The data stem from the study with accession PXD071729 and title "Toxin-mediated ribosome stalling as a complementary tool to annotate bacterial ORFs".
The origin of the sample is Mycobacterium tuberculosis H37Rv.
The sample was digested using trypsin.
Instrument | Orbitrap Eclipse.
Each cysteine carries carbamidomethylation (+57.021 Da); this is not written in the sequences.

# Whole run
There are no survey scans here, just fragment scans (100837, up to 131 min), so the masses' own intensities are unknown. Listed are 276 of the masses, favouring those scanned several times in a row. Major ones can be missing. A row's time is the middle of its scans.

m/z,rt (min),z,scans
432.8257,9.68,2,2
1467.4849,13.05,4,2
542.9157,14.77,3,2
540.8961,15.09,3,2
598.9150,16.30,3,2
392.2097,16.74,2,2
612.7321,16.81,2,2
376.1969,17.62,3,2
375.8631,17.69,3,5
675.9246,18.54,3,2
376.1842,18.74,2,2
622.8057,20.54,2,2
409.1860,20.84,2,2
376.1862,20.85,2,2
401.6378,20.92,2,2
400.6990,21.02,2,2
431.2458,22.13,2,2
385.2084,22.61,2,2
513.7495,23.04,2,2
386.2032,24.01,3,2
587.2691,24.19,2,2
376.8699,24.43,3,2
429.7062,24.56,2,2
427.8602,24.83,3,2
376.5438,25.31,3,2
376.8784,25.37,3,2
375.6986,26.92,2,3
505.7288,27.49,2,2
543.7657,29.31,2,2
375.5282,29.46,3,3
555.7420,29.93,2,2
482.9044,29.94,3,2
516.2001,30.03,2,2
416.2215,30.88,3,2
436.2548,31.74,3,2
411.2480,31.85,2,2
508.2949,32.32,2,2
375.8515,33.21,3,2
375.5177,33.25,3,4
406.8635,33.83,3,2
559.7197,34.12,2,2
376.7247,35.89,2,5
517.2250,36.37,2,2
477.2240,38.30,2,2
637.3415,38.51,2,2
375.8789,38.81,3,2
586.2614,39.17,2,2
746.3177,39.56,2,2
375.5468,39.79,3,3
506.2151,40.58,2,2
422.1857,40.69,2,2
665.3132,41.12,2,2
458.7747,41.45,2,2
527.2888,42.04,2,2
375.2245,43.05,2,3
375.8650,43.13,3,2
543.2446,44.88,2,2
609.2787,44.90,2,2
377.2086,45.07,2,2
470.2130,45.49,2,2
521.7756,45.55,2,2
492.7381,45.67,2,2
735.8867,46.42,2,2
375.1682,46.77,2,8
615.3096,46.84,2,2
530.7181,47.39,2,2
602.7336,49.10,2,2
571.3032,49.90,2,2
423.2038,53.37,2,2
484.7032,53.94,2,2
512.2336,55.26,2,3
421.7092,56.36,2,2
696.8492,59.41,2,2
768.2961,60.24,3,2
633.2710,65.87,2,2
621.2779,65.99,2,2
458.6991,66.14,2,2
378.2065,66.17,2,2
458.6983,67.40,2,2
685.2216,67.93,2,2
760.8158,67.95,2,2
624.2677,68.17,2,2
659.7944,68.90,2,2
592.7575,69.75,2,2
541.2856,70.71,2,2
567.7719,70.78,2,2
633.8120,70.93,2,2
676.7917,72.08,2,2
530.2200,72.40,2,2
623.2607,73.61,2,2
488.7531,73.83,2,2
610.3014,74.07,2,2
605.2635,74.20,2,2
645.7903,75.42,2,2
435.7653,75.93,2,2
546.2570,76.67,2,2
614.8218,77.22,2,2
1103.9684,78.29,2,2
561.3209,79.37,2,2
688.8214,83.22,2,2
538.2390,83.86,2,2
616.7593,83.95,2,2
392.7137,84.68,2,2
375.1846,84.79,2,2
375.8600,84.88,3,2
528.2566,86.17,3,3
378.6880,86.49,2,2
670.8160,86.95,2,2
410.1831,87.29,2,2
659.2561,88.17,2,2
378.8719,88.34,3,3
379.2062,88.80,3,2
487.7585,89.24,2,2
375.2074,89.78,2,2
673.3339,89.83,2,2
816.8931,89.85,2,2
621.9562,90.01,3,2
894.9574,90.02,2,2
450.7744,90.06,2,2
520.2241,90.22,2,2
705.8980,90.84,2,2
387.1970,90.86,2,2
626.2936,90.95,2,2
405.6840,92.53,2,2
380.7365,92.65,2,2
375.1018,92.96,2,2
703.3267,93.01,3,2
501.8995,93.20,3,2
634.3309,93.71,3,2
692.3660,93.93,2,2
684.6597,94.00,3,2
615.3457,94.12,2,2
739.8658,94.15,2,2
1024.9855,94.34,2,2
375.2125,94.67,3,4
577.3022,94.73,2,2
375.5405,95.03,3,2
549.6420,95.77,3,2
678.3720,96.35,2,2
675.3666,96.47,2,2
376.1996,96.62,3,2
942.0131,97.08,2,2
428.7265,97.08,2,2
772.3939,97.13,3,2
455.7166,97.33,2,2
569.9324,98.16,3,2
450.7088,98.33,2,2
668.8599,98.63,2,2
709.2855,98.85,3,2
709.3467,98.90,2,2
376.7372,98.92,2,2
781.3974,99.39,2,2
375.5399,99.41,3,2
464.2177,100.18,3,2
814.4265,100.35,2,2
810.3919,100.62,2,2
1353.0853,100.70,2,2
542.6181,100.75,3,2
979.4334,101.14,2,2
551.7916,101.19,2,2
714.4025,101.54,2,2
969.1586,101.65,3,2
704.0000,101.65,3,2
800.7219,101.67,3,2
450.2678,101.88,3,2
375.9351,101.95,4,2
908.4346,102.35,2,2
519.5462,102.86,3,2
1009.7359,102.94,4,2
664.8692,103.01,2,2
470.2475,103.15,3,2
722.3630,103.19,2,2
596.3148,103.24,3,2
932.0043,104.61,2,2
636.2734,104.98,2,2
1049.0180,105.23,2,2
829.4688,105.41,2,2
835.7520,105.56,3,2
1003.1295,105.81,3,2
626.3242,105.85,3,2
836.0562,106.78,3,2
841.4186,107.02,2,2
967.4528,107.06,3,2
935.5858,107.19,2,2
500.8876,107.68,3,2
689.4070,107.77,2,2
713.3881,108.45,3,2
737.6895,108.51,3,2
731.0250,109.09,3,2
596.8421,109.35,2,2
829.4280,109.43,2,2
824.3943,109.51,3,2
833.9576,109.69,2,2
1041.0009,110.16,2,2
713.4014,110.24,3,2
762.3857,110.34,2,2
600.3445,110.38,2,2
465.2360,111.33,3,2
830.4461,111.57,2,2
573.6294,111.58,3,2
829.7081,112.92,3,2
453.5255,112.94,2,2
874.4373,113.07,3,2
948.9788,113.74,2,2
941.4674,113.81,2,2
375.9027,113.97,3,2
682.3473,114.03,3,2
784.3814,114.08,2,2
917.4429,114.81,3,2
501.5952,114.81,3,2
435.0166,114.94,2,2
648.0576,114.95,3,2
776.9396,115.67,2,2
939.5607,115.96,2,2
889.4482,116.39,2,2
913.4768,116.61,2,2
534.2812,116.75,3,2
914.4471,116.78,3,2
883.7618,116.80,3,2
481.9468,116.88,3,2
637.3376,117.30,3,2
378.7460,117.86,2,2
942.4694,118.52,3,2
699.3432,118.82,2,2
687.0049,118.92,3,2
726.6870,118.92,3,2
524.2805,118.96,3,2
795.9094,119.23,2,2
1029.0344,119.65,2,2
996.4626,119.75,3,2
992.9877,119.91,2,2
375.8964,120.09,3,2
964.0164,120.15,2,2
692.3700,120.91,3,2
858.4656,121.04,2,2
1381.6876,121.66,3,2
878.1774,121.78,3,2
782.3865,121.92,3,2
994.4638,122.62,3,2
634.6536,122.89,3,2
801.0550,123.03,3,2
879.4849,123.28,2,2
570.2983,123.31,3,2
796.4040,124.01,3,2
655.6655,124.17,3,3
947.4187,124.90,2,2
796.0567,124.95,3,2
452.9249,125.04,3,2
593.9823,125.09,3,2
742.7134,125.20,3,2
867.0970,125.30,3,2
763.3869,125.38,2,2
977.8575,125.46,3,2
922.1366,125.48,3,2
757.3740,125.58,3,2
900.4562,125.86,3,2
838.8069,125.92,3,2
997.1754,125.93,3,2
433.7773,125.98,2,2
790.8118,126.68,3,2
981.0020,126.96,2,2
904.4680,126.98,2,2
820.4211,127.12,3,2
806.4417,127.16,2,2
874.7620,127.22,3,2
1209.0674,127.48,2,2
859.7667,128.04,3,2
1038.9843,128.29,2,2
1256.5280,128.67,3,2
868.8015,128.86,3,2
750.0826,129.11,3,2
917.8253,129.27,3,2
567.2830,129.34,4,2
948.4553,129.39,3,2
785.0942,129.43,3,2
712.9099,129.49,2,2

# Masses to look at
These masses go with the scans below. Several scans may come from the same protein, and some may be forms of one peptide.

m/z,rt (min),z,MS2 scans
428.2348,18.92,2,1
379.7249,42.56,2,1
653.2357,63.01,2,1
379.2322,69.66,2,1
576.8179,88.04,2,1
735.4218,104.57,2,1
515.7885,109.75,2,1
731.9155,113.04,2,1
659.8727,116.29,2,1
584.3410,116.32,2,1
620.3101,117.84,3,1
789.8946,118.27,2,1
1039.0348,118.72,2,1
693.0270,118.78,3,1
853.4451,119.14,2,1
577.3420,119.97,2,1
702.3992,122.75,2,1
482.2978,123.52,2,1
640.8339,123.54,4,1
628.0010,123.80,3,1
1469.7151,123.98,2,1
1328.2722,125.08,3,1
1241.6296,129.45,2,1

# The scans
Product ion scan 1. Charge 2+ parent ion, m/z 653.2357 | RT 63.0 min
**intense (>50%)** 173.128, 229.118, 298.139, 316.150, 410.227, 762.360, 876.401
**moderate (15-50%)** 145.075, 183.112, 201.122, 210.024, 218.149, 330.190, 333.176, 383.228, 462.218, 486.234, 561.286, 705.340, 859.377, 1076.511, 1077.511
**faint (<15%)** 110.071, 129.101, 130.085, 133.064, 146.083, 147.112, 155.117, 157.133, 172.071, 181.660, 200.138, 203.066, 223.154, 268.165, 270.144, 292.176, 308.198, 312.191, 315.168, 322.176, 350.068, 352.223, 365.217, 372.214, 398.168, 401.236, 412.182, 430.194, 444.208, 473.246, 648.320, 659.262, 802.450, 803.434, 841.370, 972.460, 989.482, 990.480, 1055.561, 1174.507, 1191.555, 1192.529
Proposed peptide: no confident match
Part of the spectrum fits: LDSINGGSVEDAK/2 at m/z 652.82, with y1 147.112, y2 218.149, b2 229.118, b3 316.150, y3 333.176, y4 462.218, y5 561.286, y6 648.320, y7 705.340, y8 762.360, y9 876.401, b10 972.460, y12 1191.555

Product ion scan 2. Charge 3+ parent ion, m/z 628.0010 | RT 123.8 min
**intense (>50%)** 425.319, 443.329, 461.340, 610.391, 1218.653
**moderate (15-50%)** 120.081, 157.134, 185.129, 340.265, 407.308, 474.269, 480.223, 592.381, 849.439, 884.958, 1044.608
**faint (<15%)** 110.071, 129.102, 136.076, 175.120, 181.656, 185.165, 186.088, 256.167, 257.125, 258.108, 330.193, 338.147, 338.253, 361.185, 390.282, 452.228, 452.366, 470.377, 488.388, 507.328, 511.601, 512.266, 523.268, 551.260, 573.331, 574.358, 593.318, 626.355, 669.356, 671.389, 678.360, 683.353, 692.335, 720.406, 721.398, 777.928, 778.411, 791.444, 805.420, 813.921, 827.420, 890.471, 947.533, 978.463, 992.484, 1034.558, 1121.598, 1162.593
Proposed peptide: IAAAAEHPSSGVAFVLGER (99%)
Source protein: Probable conserved ATP-binding protein ABC transporter (Rv3041c, I6YF11)
Assignments: imm. H 110.071, imm. F 120.081, a2 157.134, y1 175.120, b2 185.129, b3 256.167, internal AEH 338.147, y3 361.185, y4 474.269, y13-H2O++ 669.356, y13++ 678.360, y6 720.406, y7 791.444, y16++ 813.921, y17++ 849.439, y18++ 884.958, y9 947.533, b11 992.484, y10 1034.558, y11 1121.598, b13 1162.593, y12 1218.653

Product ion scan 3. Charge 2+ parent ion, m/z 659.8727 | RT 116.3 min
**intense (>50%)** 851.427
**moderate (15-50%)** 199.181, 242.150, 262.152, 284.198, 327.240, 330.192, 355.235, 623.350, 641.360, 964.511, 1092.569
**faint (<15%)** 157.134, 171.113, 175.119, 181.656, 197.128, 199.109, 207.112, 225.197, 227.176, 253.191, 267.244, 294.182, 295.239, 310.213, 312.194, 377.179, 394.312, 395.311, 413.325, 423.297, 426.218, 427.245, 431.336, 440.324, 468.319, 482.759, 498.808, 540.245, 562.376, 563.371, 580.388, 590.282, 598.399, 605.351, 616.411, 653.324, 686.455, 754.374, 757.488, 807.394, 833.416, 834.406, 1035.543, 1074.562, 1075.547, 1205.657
Proposed peptide: LLGALPTLYDSR (99%)
Source protein: Possible SOJ/para-related protein (Rv3213c, O05853)
Assignments: internal LG 171.113, y1 175.119, internal PT 199.109, a2 199.181, b2 227.176, internal LGA 242.150, y2 262.152, b3 284.198, internal LPT-H2O 294.182, internal LPT 312.194, a4 327.240, b4 355.235, y3 377.179, y7++ 426.218, a5 440.324, b5 468.319, y8++ 482.759, y4 540.245, internal PTLYD 590.282, y5 653.324, y6 754.374, y7-H2O 833.416, y7-NH3 834.406, y7 851.427, y8 964.511, y9 1035.543, y10-H2O 1074.562, y10-NH3 1075.547, y10 1092.569, y11 1205.657

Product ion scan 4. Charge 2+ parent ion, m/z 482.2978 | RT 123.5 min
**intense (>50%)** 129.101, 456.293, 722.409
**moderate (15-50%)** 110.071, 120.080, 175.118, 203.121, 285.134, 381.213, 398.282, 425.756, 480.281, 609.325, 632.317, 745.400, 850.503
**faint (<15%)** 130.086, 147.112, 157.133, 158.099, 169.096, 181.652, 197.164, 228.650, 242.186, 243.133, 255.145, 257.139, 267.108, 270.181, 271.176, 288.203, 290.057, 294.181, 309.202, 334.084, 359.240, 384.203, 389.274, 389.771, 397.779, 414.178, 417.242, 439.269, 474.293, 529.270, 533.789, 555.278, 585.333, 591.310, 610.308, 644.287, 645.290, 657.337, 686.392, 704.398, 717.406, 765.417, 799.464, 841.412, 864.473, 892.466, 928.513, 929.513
Proposed peptide: IKLEVSFK (99%)
Source protein: Calcium dodecin (secE2, Q6MX43)
Assignments: imm. F 120.080, y1-H2O 129.101, y1-NH3 130.086, y1 147.112, b2 242.186, y2 294.181, y3 381.213, y7-NH3++ 417.242, y7++ 425.756, y4 480.281, y5-H2O 591.310, y5 609.325, y6-H2O 704.398, y6 722.409, b7-H2O 799.464, y7 850.503
Probably co-isolated: MVFHEITEPAIR/3 at m/z 481.59, with y1 175.118, y2 288.203, y3 359.240, y4 456.293, y5 585.333, b5 644.287, y8 928.513

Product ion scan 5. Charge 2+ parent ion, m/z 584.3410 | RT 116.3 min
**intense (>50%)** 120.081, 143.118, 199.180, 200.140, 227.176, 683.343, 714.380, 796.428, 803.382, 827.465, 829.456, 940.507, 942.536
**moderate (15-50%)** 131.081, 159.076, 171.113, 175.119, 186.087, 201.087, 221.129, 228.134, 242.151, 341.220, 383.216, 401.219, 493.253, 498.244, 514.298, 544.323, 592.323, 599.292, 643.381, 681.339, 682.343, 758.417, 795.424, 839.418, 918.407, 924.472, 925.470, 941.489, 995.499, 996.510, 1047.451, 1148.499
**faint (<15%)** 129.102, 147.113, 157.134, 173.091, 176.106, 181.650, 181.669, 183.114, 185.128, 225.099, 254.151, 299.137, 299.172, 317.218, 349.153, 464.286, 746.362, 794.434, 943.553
Proposed peptide: NLLLAELPER (99%)
Source protein: Uncharacterized HTH-type transcriptional regulator Rv0196 (Rv0196, P9WME1)
Assignments: y1 175.119, a2 200.140, b2 228.134, b3 341.220, y3 401.219, y4 514.298, y6 714.380, y7 827.465
Probably co-isolated: SAANLFTEDGFTDAHR/3 at m/z 584.61, with b2 159.076, y3 383.216, y4 498.244, y5 599.292, y6 746.362, y7 803.382, y8 918.407, y9 1047.451, y10 1148.499

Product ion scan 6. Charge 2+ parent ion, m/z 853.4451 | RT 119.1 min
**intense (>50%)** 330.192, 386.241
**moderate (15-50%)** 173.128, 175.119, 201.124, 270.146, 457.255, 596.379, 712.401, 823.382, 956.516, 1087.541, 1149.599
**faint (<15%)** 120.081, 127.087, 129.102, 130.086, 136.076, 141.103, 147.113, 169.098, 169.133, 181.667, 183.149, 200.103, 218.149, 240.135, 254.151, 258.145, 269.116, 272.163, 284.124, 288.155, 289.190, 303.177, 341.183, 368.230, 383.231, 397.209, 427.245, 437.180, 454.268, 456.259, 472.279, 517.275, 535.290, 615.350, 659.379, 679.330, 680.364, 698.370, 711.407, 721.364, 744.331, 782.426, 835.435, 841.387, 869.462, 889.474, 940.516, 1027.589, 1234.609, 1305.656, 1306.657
Proposed peptide: SLSIAFMSSADPIPAAK (99%)
Source protein: Mycocyclosin synthase (cyp121, P9WPP7)
Assignments: imm. F 120.081, y1-H2O 129.102, y1-NH3 130.086, internal PA-CO 141.103, y1 147.113, internal PA 169.098, a2 173.128, b2 201.124, y2 218.149, internal PAA 240.135, b3-H2O 270.146, y3-NH3 272.163, internal ADP 284.124, b3 288.155, y3 289.190, y4-H2O 368.230, b4-H2O 383.231, y4 386.241, internal ADPI 397.209, b5-H2O 454.268, b5 472.279, y6 596.379, y7 711.407, y9 869.462, y10 956.516, y11 1087.541, y12 1234.609, y13 1305.656, y13 isotope 1306.657

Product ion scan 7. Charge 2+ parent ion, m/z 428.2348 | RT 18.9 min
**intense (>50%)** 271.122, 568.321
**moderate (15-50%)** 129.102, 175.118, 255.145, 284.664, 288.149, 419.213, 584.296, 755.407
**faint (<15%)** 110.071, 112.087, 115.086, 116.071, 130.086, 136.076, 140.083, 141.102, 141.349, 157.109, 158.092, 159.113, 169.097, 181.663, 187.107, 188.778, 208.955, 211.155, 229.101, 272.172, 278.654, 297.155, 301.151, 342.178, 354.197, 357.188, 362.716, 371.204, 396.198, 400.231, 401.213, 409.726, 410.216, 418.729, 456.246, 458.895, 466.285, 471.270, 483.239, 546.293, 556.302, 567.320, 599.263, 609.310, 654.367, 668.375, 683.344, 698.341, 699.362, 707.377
Proposed peptide: MRPAQPR (99%)
Source protein: Calcium dodecin (secE2, Q6MX43)
Assignments: imm. R-NH3 112.087, internal PA-CO 141.102, y1-H2O 157.109, y1-NH3 158.092, internal PA 169.097, y1 175.118, y2-NH3 255.145, b2-NH3 271.122, y2 272.172, y5++ 284.664, b2 288.149, internal PAQ 297.155, y6-NH3++ 354.197, y6++ 362.716, y3 400.231, b4 456.246, y4 471.270, a5 556.302, y5 568.321, b5 584.296

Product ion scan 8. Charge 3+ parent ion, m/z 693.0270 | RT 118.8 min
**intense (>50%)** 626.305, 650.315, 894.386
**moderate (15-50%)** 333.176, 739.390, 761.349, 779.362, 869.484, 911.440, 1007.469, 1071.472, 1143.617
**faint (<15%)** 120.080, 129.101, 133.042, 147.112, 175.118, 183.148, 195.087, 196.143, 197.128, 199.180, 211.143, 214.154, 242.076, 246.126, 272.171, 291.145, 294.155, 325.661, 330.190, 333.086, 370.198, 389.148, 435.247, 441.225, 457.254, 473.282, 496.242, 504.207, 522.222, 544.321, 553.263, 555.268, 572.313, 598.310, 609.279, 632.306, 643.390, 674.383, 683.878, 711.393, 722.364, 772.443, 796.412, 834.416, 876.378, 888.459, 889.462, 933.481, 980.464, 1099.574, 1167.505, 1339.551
Proposed peptide: LIFENDFVTEPEVAAQVR (90%)
Source protein: HTH-type transcriptional activator FasR (fasR, O05858)
Assignments: imm. F 120.080, y1 175.118, a2 199.180, y8++ 435.247, y4 473.282, y5 544.321, y6 643.390, y13-NH3++ 722.364, y7 772.443, y8 869.484, y10 1099.574
Probably co-isolated: GHVFNALGDCLDEPGYGEK/3 at m/z 693.31, with y1 147.112, b2 195.087, b3 294.155, y3 333.176, b4 441.225, y4 496.242, y5 553.263, b5 555.268, b6 626.305, y6 650.315, b7 739.390, y7 779.362, b8 796.412, y8 894.386, b9 911.440, y9 1007.469, b10 1071.472, y10 1167.505, y12 1339.551

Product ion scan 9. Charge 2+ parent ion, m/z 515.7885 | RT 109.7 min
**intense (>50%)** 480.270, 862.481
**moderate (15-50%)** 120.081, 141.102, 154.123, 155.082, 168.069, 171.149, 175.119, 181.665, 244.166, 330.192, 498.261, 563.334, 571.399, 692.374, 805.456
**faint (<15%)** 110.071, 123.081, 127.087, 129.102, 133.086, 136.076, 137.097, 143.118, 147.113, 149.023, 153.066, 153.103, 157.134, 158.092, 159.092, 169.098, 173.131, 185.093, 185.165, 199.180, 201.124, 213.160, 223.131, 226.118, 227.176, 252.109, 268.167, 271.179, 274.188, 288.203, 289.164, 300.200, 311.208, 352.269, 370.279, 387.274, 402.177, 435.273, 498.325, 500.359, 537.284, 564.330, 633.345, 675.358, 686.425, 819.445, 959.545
Proposed peptide: APGLEQFLR (99%)
Source protein: Mycocyclosin synthase (cyp121, P9WPP7)
Assignments: imm. F 120.081, internal PG-CO 127.087, a2 141.102, internal PG 155.082, y1-NH3 158.092, b2 169.098, y1 175.119, b3 226.118, internal PGL 268.167, y2-NH3 271.179, y2 288.203, y3 435.273, y8++ 480.270, y4 563.334, y5-NH3 675.358, y5 692.374, y6 805.456, y7 862.481, y8 959.545

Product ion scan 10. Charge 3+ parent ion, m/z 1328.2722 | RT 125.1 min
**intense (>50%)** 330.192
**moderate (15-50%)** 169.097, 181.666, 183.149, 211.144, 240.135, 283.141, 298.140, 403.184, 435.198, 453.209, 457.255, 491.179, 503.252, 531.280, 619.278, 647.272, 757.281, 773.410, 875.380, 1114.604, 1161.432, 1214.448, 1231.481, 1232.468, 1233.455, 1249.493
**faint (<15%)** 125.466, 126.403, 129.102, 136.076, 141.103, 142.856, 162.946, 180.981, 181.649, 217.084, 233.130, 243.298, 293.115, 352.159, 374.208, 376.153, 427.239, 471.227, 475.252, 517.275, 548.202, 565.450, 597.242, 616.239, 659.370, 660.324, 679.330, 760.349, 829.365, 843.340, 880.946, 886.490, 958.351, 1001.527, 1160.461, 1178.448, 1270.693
Proposed peptide: QYGCGAHSDTTAPAGGSTPIYEPYDDGVLDIIEKPAES selected as M+1 (90%)
Source protein: Uncharacterized protein Rv0877 (Rv0877, P9WKR3)
Assignments: imm. Y 136.076, y2-H2O 217.084, internal APA 240.135, internal PAGG 283.141, internal PAE 298.140, internal PIY 374.208, internal PYD 376.153, y4 403.184, b4-H2O 491.179, internal PIYE 503.252, y5 531.280, b5-H2O 548.202, b12-H2O++ 616.239, internal PYDDGV 647.272, y6 660.324, b7-NH3 757.281, y7 773.410, y16++ 880.946, y8 886.490, b9-H2O 958.351, y9 1001.527, y10 1114.604, b11-H2O 1160.461, b11-NH3 1161.432, b11 1178.448, b12-H2O 1231.481, b12-NH3 1232.468, b12 1249.493, y12 1270.693

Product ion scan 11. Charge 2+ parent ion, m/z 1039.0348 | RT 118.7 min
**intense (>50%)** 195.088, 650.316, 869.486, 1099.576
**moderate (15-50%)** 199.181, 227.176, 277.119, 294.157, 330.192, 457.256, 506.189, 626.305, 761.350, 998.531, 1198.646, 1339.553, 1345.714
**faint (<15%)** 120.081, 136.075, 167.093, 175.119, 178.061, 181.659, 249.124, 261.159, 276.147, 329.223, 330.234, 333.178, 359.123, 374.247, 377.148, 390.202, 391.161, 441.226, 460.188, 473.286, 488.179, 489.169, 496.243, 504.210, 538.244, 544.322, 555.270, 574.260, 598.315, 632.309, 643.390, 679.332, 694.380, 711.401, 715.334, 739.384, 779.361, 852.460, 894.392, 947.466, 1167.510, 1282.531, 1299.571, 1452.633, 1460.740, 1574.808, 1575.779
Same neutral mass as scan 8, at another charge and at about the same time. Recurring here: scan 8's y1, y4, y5, y6, y8 and y10.
Proposed peptide: LIFENDFVTEPEVAAQVR (99%)
Source protein: HTH-type transcriptional activator FasR (fasR, O05858)
Assignments: imm. F 120.081, y1 175.119, a2 199.181, b2 227.176, internal FE-CO 249.124, internal IF 261.159, internal FE 277.119, internal END 359.123, b3 374.247, internal NDF 377.148, internal IFE 390.202, internal FEN 391.161, y4 473.286, internal FEND 506.189, y5 544.322, y6 643.390, b6-NH3 715.334, y8-NH3 852.460, y8 869.486, y9 998.531, y10 1099.576, y11 1198.646, y12 1345.714, y13 1460.740
Probably co-isolated: GHVFNALGDCLDEPGYGEK/2 at m/z 1039.47, with b2 195.088, b3 294.157, y3 333.178, b4 441.226, y4 496.243, b5 555.270, b6 626.305, y6 650.316, y7 779.361, y8 894.392, y10 1167.510, y11 1282.531, y12 1339.553, y13 1452.633

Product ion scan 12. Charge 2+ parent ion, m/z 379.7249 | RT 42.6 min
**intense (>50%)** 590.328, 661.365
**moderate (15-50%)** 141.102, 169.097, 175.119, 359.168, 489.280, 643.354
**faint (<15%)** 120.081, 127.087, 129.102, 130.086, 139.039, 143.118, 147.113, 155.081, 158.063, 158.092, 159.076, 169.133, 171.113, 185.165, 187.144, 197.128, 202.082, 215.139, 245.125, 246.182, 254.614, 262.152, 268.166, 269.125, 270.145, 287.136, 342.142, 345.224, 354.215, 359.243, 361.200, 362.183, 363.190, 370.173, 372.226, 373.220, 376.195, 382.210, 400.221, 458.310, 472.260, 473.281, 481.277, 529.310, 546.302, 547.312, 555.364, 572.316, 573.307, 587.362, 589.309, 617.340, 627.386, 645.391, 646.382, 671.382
Proposed peptide: MAPVIAR selected as M+1 (65%); alternatively another sequence or form (35%)
Source protein: Uncharacterized HTH-type transcriptional regulator Rv0196 (Rv0196, P9WME1), if the peptide is right
Assignments: y1-NH3 158.092, y1 175.119, y3 359.243, y4 458.310, y5 555.364

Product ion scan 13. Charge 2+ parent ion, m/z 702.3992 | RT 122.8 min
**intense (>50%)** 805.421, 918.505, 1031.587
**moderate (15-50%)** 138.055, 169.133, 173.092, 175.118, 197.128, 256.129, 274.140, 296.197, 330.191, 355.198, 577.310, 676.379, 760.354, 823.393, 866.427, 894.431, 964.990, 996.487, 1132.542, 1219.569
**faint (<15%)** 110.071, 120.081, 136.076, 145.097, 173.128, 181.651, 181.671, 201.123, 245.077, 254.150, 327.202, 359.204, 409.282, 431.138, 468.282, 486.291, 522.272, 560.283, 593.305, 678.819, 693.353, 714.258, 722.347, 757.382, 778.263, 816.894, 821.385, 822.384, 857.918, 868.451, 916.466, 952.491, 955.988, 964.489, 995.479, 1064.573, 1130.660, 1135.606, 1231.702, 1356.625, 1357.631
Proposed peptide: TATVLLEVPFSAR (99%)
Source protein: Mycocyclosin synthase (cyp121, P9WPP7)
Assignments: imm. F 120.081, a2 145.097, internal VP-CO 169.133, b2 173.092, internal TV-CO 173.128, y1 175.118, internal VP 197.128, internal TV 201.123, b3-H2O 256.129, b3 274.140, b4-H2O 355.198, b5-H2O 468.282, b5 486.291, y5-NH3 560.283, y5 577.310, y6 676.379, y7 805.421, y8 918.505, y9 1031.587, y10 1130.660, y11 1231.702
Probably co-isolated: AM(+15.99)EDADEVPVVIYHSHTATEAYPSR/4 at m/z 701.83, with y3 359.204, y5 593.305, y6 722.347, y7 823.393, y8 894.431, y9 995.479, y10 1132.542, y11 1219.569, y12 1356.625

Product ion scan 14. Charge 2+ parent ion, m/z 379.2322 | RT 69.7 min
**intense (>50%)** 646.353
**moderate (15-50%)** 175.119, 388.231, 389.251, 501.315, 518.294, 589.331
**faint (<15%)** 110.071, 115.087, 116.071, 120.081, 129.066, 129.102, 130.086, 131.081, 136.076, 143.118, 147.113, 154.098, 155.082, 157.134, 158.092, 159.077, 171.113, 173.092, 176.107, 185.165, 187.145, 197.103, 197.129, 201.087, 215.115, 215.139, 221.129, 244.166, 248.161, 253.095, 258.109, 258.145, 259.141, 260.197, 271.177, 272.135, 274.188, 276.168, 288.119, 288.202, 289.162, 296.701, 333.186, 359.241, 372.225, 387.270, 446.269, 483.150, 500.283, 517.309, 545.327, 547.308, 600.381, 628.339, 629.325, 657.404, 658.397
Proposed peptide: AGEILVR (45%); alternatively another sequence or form (55%)
Source protein: Large ribosomal subunit protein bL27 (rpmA, P9WHB3), if the peptide is right
Assignments: b2 129.066, y1-NH3 158.092, y1 175.119, b3 258.109, y2 274.188, y3 387.270
Probably co-isolated: LGAELTR/2 at m/z 380.22, with b2 171.113, y2 276.168, y3 389.251, y4 518.294, y5 589.331, y6 646.353

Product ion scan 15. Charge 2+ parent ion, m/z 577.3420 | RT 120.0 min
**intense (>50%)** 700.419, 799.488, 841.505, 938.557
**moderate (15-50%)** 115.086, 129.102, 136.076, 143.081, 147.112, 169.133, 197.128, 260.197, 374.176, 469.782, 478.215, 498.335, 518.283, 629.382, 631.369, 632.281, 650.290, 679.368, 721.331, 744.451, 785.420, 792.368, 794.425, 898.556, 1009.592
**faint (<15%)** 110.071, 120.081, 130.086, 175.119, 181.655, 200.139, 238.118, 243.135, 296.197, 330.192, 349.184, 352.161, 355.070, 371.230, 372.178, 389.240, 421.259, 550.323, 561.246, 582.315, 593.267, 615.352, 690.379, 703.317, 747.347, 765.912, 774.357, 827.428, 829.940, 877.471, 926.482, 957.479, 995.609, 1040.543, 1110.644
Proposed peptide: GTPVVAMPLLR (99%)
Source protein: Possible dehydrogenase (Rv3726, O69693)
Assignments: y1 175.119, b3-H2O 238.118, internal PVV 296.197, y5 629.382, y6 700.419, y7 799.488, y8 898.556, y9 995.609
Probably co-isolated: AAGPADHTAPPIIEELK/3 at m/z 577.31, with b2 143.081, y1 147.112, y2 260.197, y3 389.240, y4 518.283, y5 631.369, b8 721.331, y6 744.451, b9 792.368, y7 841.505, y8 938.557, y9 1009.592, y10 1110.644

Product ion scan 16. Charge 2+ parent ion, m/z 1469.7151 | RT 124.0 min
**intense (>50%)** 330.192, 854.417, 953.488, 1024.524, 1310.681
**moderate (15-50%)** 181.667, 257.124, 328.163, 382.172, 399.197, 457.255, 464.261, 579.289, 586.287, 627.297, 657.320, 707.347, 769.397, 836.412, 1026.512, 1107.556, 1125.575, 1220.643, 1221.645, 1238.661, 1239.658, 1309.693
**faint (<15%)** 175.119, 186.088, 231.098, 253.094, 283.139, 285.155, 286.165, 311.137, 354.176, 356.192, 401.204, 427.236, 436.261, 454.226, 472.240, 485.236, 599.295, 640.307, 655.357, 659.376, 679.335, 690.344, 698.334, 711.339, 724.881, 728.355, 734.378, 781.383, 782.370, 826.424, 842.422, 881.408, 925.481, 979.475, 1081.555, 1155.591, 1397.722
Proposed peptide: unknown

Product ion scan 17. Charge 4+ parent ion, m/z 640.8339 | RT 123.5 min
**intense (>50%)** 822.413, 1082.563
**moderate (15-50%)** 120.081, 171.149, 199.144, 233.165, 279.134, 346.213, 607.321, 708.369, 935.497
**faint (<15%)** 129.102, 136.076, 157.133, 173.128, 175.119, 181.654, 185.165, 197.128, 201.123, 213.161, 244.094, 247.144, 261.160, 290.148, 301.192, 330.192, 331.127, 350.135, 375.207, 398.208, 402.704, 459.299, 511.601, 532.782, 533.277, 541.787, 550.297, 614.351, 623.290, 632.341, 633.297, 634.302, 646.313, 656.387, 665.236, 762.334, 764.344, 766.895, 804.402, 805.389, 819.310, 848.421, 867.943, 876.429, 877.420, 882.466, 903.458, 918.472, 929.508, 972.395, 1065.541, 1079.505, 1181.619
Proposed peptide: unknown
Part of the spectrum fits: VVFINTGFLDR/2 at m/z 640.85, with y1 175.119, b2 199.144, y2 290.148, b3 346.213, b4 459.299, y4 550.297, y5 607.321, y6 708.369, y7 822.413, y8 935.497, y9 1082.563

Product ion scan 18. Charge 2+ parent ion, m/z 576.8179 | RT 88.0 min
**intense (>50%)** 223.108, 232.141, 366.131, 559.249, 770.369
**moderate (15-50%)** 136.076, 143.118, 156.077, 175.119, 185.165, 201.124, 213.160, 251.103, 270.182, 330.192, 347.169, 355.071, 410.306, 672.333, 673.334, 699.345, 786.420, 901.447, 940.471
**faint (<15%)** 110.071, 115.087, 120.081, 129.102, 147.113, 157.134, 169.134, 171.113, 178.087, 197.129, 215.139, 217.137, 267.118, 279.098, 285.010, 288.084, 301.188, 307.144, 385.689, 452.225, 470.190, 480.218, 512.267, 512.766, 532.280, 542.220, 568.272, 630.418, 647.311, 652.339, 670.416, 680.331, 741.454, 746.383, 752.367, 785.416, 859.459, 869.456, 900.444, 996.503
Proposed peptide: VLGIPQEDGPK (99%)
Source protein: Mycocyclosin synthase (cyp121, P9WPP7)
Assignments: y1-H2O 129.102, y1 147.113, a2 185.165, b2 213.160, b3 270.182, y3 301.188, y7++ 385.689, y7 770.369, y9 940.471
Probably co-isolated: SYDILPDDGR/2 at m/z 575.77, with y1 175.119, y2 232.141, b2 251.103, y3 347.169, b3 366.131, y5 559.249, y6 672.333, y7 785.416, y8 900.444

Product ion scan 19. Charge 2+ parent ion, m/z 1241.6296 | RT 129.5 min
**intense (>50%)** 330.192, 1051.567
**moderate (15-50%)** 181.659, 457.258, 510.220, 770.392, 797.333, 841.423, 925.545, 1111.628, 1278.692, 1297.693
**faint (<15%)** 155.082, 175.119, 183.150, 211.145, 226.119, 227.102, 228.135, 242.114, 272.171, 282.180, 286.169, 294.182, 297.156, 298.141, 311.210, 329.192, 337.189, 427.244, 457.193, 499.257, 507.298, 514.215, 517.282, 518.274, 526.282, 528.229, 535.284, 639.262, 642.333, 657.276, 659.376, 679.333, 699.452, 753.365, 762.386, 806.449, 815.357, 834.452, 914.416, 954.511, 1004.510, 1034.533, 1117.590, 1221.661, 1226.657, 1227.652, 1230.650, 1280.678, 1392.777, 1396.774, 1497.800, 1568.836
Proposed peptide: (+42.01)-TGPTEESAVATVADWPEGLAAVLR (99%)
Source protein: Uncharacterized protein Rv0877 (Rv0877, P9WKR3)
Assignments: y1 175.119, b3 298.141, internal PTEE 457.193, b5-H2O 510.220, b5 528.229, b6-H2O 639.262, b6 657.276, y7 699.452, b8-H2O 797.333, b8 815.357, y16++ 834.452, b9 914.416, y9 925.545, y10 1111.628, y11 1226.657, y11 isotope 1227.652, y12-NH3 1280.678, y12 1297.693, y13 1396.774, y14 1497.800, y15 1568.836

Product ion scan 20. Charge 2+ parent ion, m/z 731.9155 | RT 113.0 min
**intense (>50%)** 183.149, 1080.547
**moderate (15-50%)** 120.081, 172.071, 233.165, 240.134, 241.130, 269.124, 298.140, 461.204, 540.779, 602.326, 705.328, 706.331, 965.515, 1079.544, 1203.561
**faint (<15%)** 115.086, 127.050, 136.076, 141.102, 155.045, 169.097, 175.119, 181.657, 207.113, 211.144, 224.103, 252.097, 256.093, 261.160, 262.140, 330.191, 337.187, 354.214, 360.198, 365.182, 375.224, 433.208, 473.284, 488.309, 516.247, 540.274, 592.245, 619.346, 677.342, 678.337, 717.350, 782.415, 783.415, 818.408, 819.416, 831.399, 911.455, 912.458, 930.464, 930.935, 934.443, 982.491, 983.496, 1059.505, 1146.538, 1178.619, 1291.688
Proposed peptide: none found
Part of the spectrum fits: GNPLPAEYMLLDK/2 at m/z 730.88, with b2 172.071, y2 262.140, b3 269.124, y3 375.224, y4 488.309, y5 619.346, y6 782.415, y7 911.455, y8 982.491, y9 1079.544

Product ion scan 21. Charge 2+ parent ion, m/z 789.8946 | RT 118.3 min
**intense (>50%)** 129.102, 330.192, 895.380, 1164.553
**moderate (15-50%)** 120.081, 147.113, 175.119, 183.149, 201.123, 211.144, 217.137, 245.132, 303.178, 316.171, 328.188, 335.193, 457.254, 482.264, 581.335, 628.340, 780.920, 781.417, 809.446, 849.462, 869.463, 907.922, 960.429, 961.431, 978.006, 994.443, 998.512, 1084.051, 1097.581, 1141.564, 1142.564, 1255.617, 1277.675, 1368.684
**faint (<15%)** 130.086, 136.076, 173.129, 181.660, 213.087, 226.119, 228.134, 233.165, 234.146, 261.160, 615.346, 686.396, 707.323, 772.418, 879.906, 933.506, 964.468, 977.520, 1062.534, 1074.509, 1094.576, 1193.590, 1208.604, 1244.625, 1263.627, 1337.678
Proposed peptide: MIAVGLVGMSVDCAR (99%)
Source protein: HTH-type transcriptional activator FasR (fasR, O05858)
Assignments: y1 175.119, a2 217.137, internal AVG 228.134, b2 245.132, b3 316.171, y6 707.323, y8 895.380, y9 994.443, y11 1164.553, y12 1263.627

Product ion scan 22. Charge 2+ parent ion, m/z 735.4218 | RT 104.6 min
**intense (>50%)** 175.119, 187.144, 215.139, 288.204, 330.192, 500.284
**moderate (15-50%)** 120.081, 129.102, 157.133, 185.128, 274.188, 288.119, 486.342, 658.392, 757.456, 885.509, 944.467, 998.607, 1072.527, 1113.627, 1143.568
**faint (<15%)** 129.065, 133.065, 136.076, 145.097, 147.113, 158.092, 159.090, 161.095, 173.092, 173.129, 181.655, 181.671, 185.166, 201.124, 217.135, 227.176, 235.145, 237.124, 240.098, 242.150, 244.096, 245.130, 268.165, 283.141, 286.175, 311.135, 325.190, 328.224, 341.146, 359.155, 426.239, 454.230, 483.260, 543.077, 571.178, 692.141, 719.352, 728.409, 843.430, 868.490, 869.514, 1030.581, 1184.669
Proposed peptide: LATADIQVGDVLVR (99%)
Source protein: Mycocyclosin synthase (cyp121, P9WPP7)
Assignments: a2 157.133, y1-NH3 158.092, y1 175.119, b2 185.128, b3-H2O 268.165, y2 274.188, b3 286.175, internal TAD 288.119, internal ATAD 359.155, b5-H2O 454.230, y4 486.342, y6 658.392, y7 757.456, y8-NH3 868.490, y8 885.509, y9 998.607, y10 1113.627, y11 1184.669
Probably co-isolated: TLLAGATDLDPDLR/2 at m/z 735.89, with b2 215.139, y2 288.204, b3 328.224, y4 500.284, y8 944.467, y10 1072.527, y11 1143.568

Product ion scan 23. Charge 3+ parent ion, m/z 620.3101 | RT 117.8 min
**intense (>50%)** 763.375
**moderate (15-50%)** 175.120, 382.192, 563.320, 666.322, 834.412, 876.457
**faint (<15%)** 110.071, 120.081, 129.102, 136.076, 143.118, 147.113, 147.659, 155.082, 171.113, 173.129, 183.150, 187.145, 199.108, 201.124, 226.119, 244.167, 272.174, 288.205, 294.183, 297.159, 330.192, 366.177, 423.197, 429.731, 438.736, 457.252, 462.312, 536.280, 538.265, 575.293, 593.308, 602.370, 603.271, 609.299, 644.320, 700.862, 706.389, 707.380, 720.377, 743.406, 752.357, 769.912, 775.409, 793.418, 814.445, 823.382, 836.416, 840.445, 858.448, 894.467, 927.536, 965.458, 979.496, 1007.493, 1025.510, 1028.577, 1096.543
Proposed peptide: EVHGIGLSTMAPGAYAER (99%)
Source protein: Possible dehydrogenase (Rv3726, O69693)
Assignments: imm. H 110.071, imm. Y 136.076, internal GI-CO 143.118, internal PG 155.082, internal GI 171.113, y1 175.120, a2 201.124, internal APG 226.119, b6++ 297.159, b3 366.177, y7++ 382.192, b4 423.197, b9-H2O++ 438.736, b5 536.280, y4 538.265, b6-H2O 575.293, b6 593.308, y5 609.299, y6 666.322, b7 706.389, y7 763.375, b8-H2O 775.409, b8 793.418, y8 834.412, b9-H2O 876.457, b9 894.467, y9 965.458, b10-H2O 1007.493, b10 1025.510, b11 1096.543
Probably co-isolated: LPTIAAYAYKK/2 at m/z 619.86, with y1 147.113, y6 743.406, y7 814.445, y8 927.536, y9 1028.577

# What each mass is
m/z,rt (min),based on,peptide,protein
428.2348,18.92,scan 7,MRPAQPR,secE2
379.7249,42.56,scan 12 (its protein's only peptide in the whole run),MAPVIAR selected as M+1 (uncertain),"Rv0196, if the peptide is right (rests on one peptide)"
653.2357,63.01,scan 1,unassigned,-
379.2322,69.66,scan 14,AGEILVR (only a guess),"rpmA, if the peptide is right"
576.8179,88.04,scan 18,VLGIPQEDGPK,cyp121
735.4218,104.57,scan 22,LATADIQVGDVLVR,cyp121
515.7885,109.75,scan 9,APGLEQFLR,cyp121
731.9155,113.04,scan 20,unassigned,-
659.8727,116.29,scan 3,LLGALPTLYDSR,Possible SOJ/para-related protein (O05853)
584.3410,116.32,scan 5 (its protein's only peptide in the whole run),NLLLAELPER,Rv0196 (rests on one peptide)
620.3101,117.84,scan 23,EVHGIGLSTMAPGAYAER,Possible dehydrogenase (O69693)
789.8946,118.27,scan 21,MIAVGLVGMSVDCAR,fasR
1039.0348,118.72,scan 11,LIFENDFVTEPEVAAQVR,fasR
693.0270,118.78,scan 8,LIFENDFVTEPEVAAQVR,fasR
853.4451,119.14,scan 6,SLSIAFMSSADPIPAAK,cyp121
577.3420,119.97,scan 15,GTPVVAMPLLR,Possible dehydrogenase (O69693)
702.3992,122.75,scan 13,TATVLLEVPFSAR,cyp121
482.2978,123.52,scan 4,IKLEVSFK,secE2
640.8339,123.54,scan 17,unassigned,-
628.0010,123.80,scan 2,IAAAAEHPSSGVAFVLGER,Probable conserved ATP-binding protein ABC transporter (I6YF11)
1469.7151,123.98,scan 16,unassigned,-
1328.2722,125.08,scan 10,QYGCGAHSDTTAPAGGSTPIYEPYDDGVLDIIEKPAES selected as M+1,Rv0877
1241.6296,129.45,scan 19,(+42.01)-TGPTEESAVATVADWPEGLAAVLR,Rv0877

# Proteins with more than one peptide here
- Scans 4 and 7: 2 peptides of Calcium dodecin (secE2, Q6MX43). These scans cover residues 57-71 of its 71 residues.
- Scans 6, 9, 13, 18 and 22: 5 peptides of Mycocyclosin synthase (cyp121, P9WPP7). These scans cover residues 2-14, 106-114, 149-159, 163-179 and 287-300 of its 396 residues.
- Scans 8, 11 and 21: 2 peptides of HTH-type transcriptional activator FasR (fasR, O05858). These scans cover residues 136-153 and 180-194 of its 228 residues.
- Scans 10 and 19: 2 peptides of Uncharacterized protein Rv0877 (Rv0877, P9WKR3). These scans cover residues 2-25 and 225-262 of its 262 residues.
- Scans 15 and 23: 2 peptides of Possible dehydrogenase (Rv3726, O69693). These scans cover residues 92-102 and 107-124 of its 397 residues.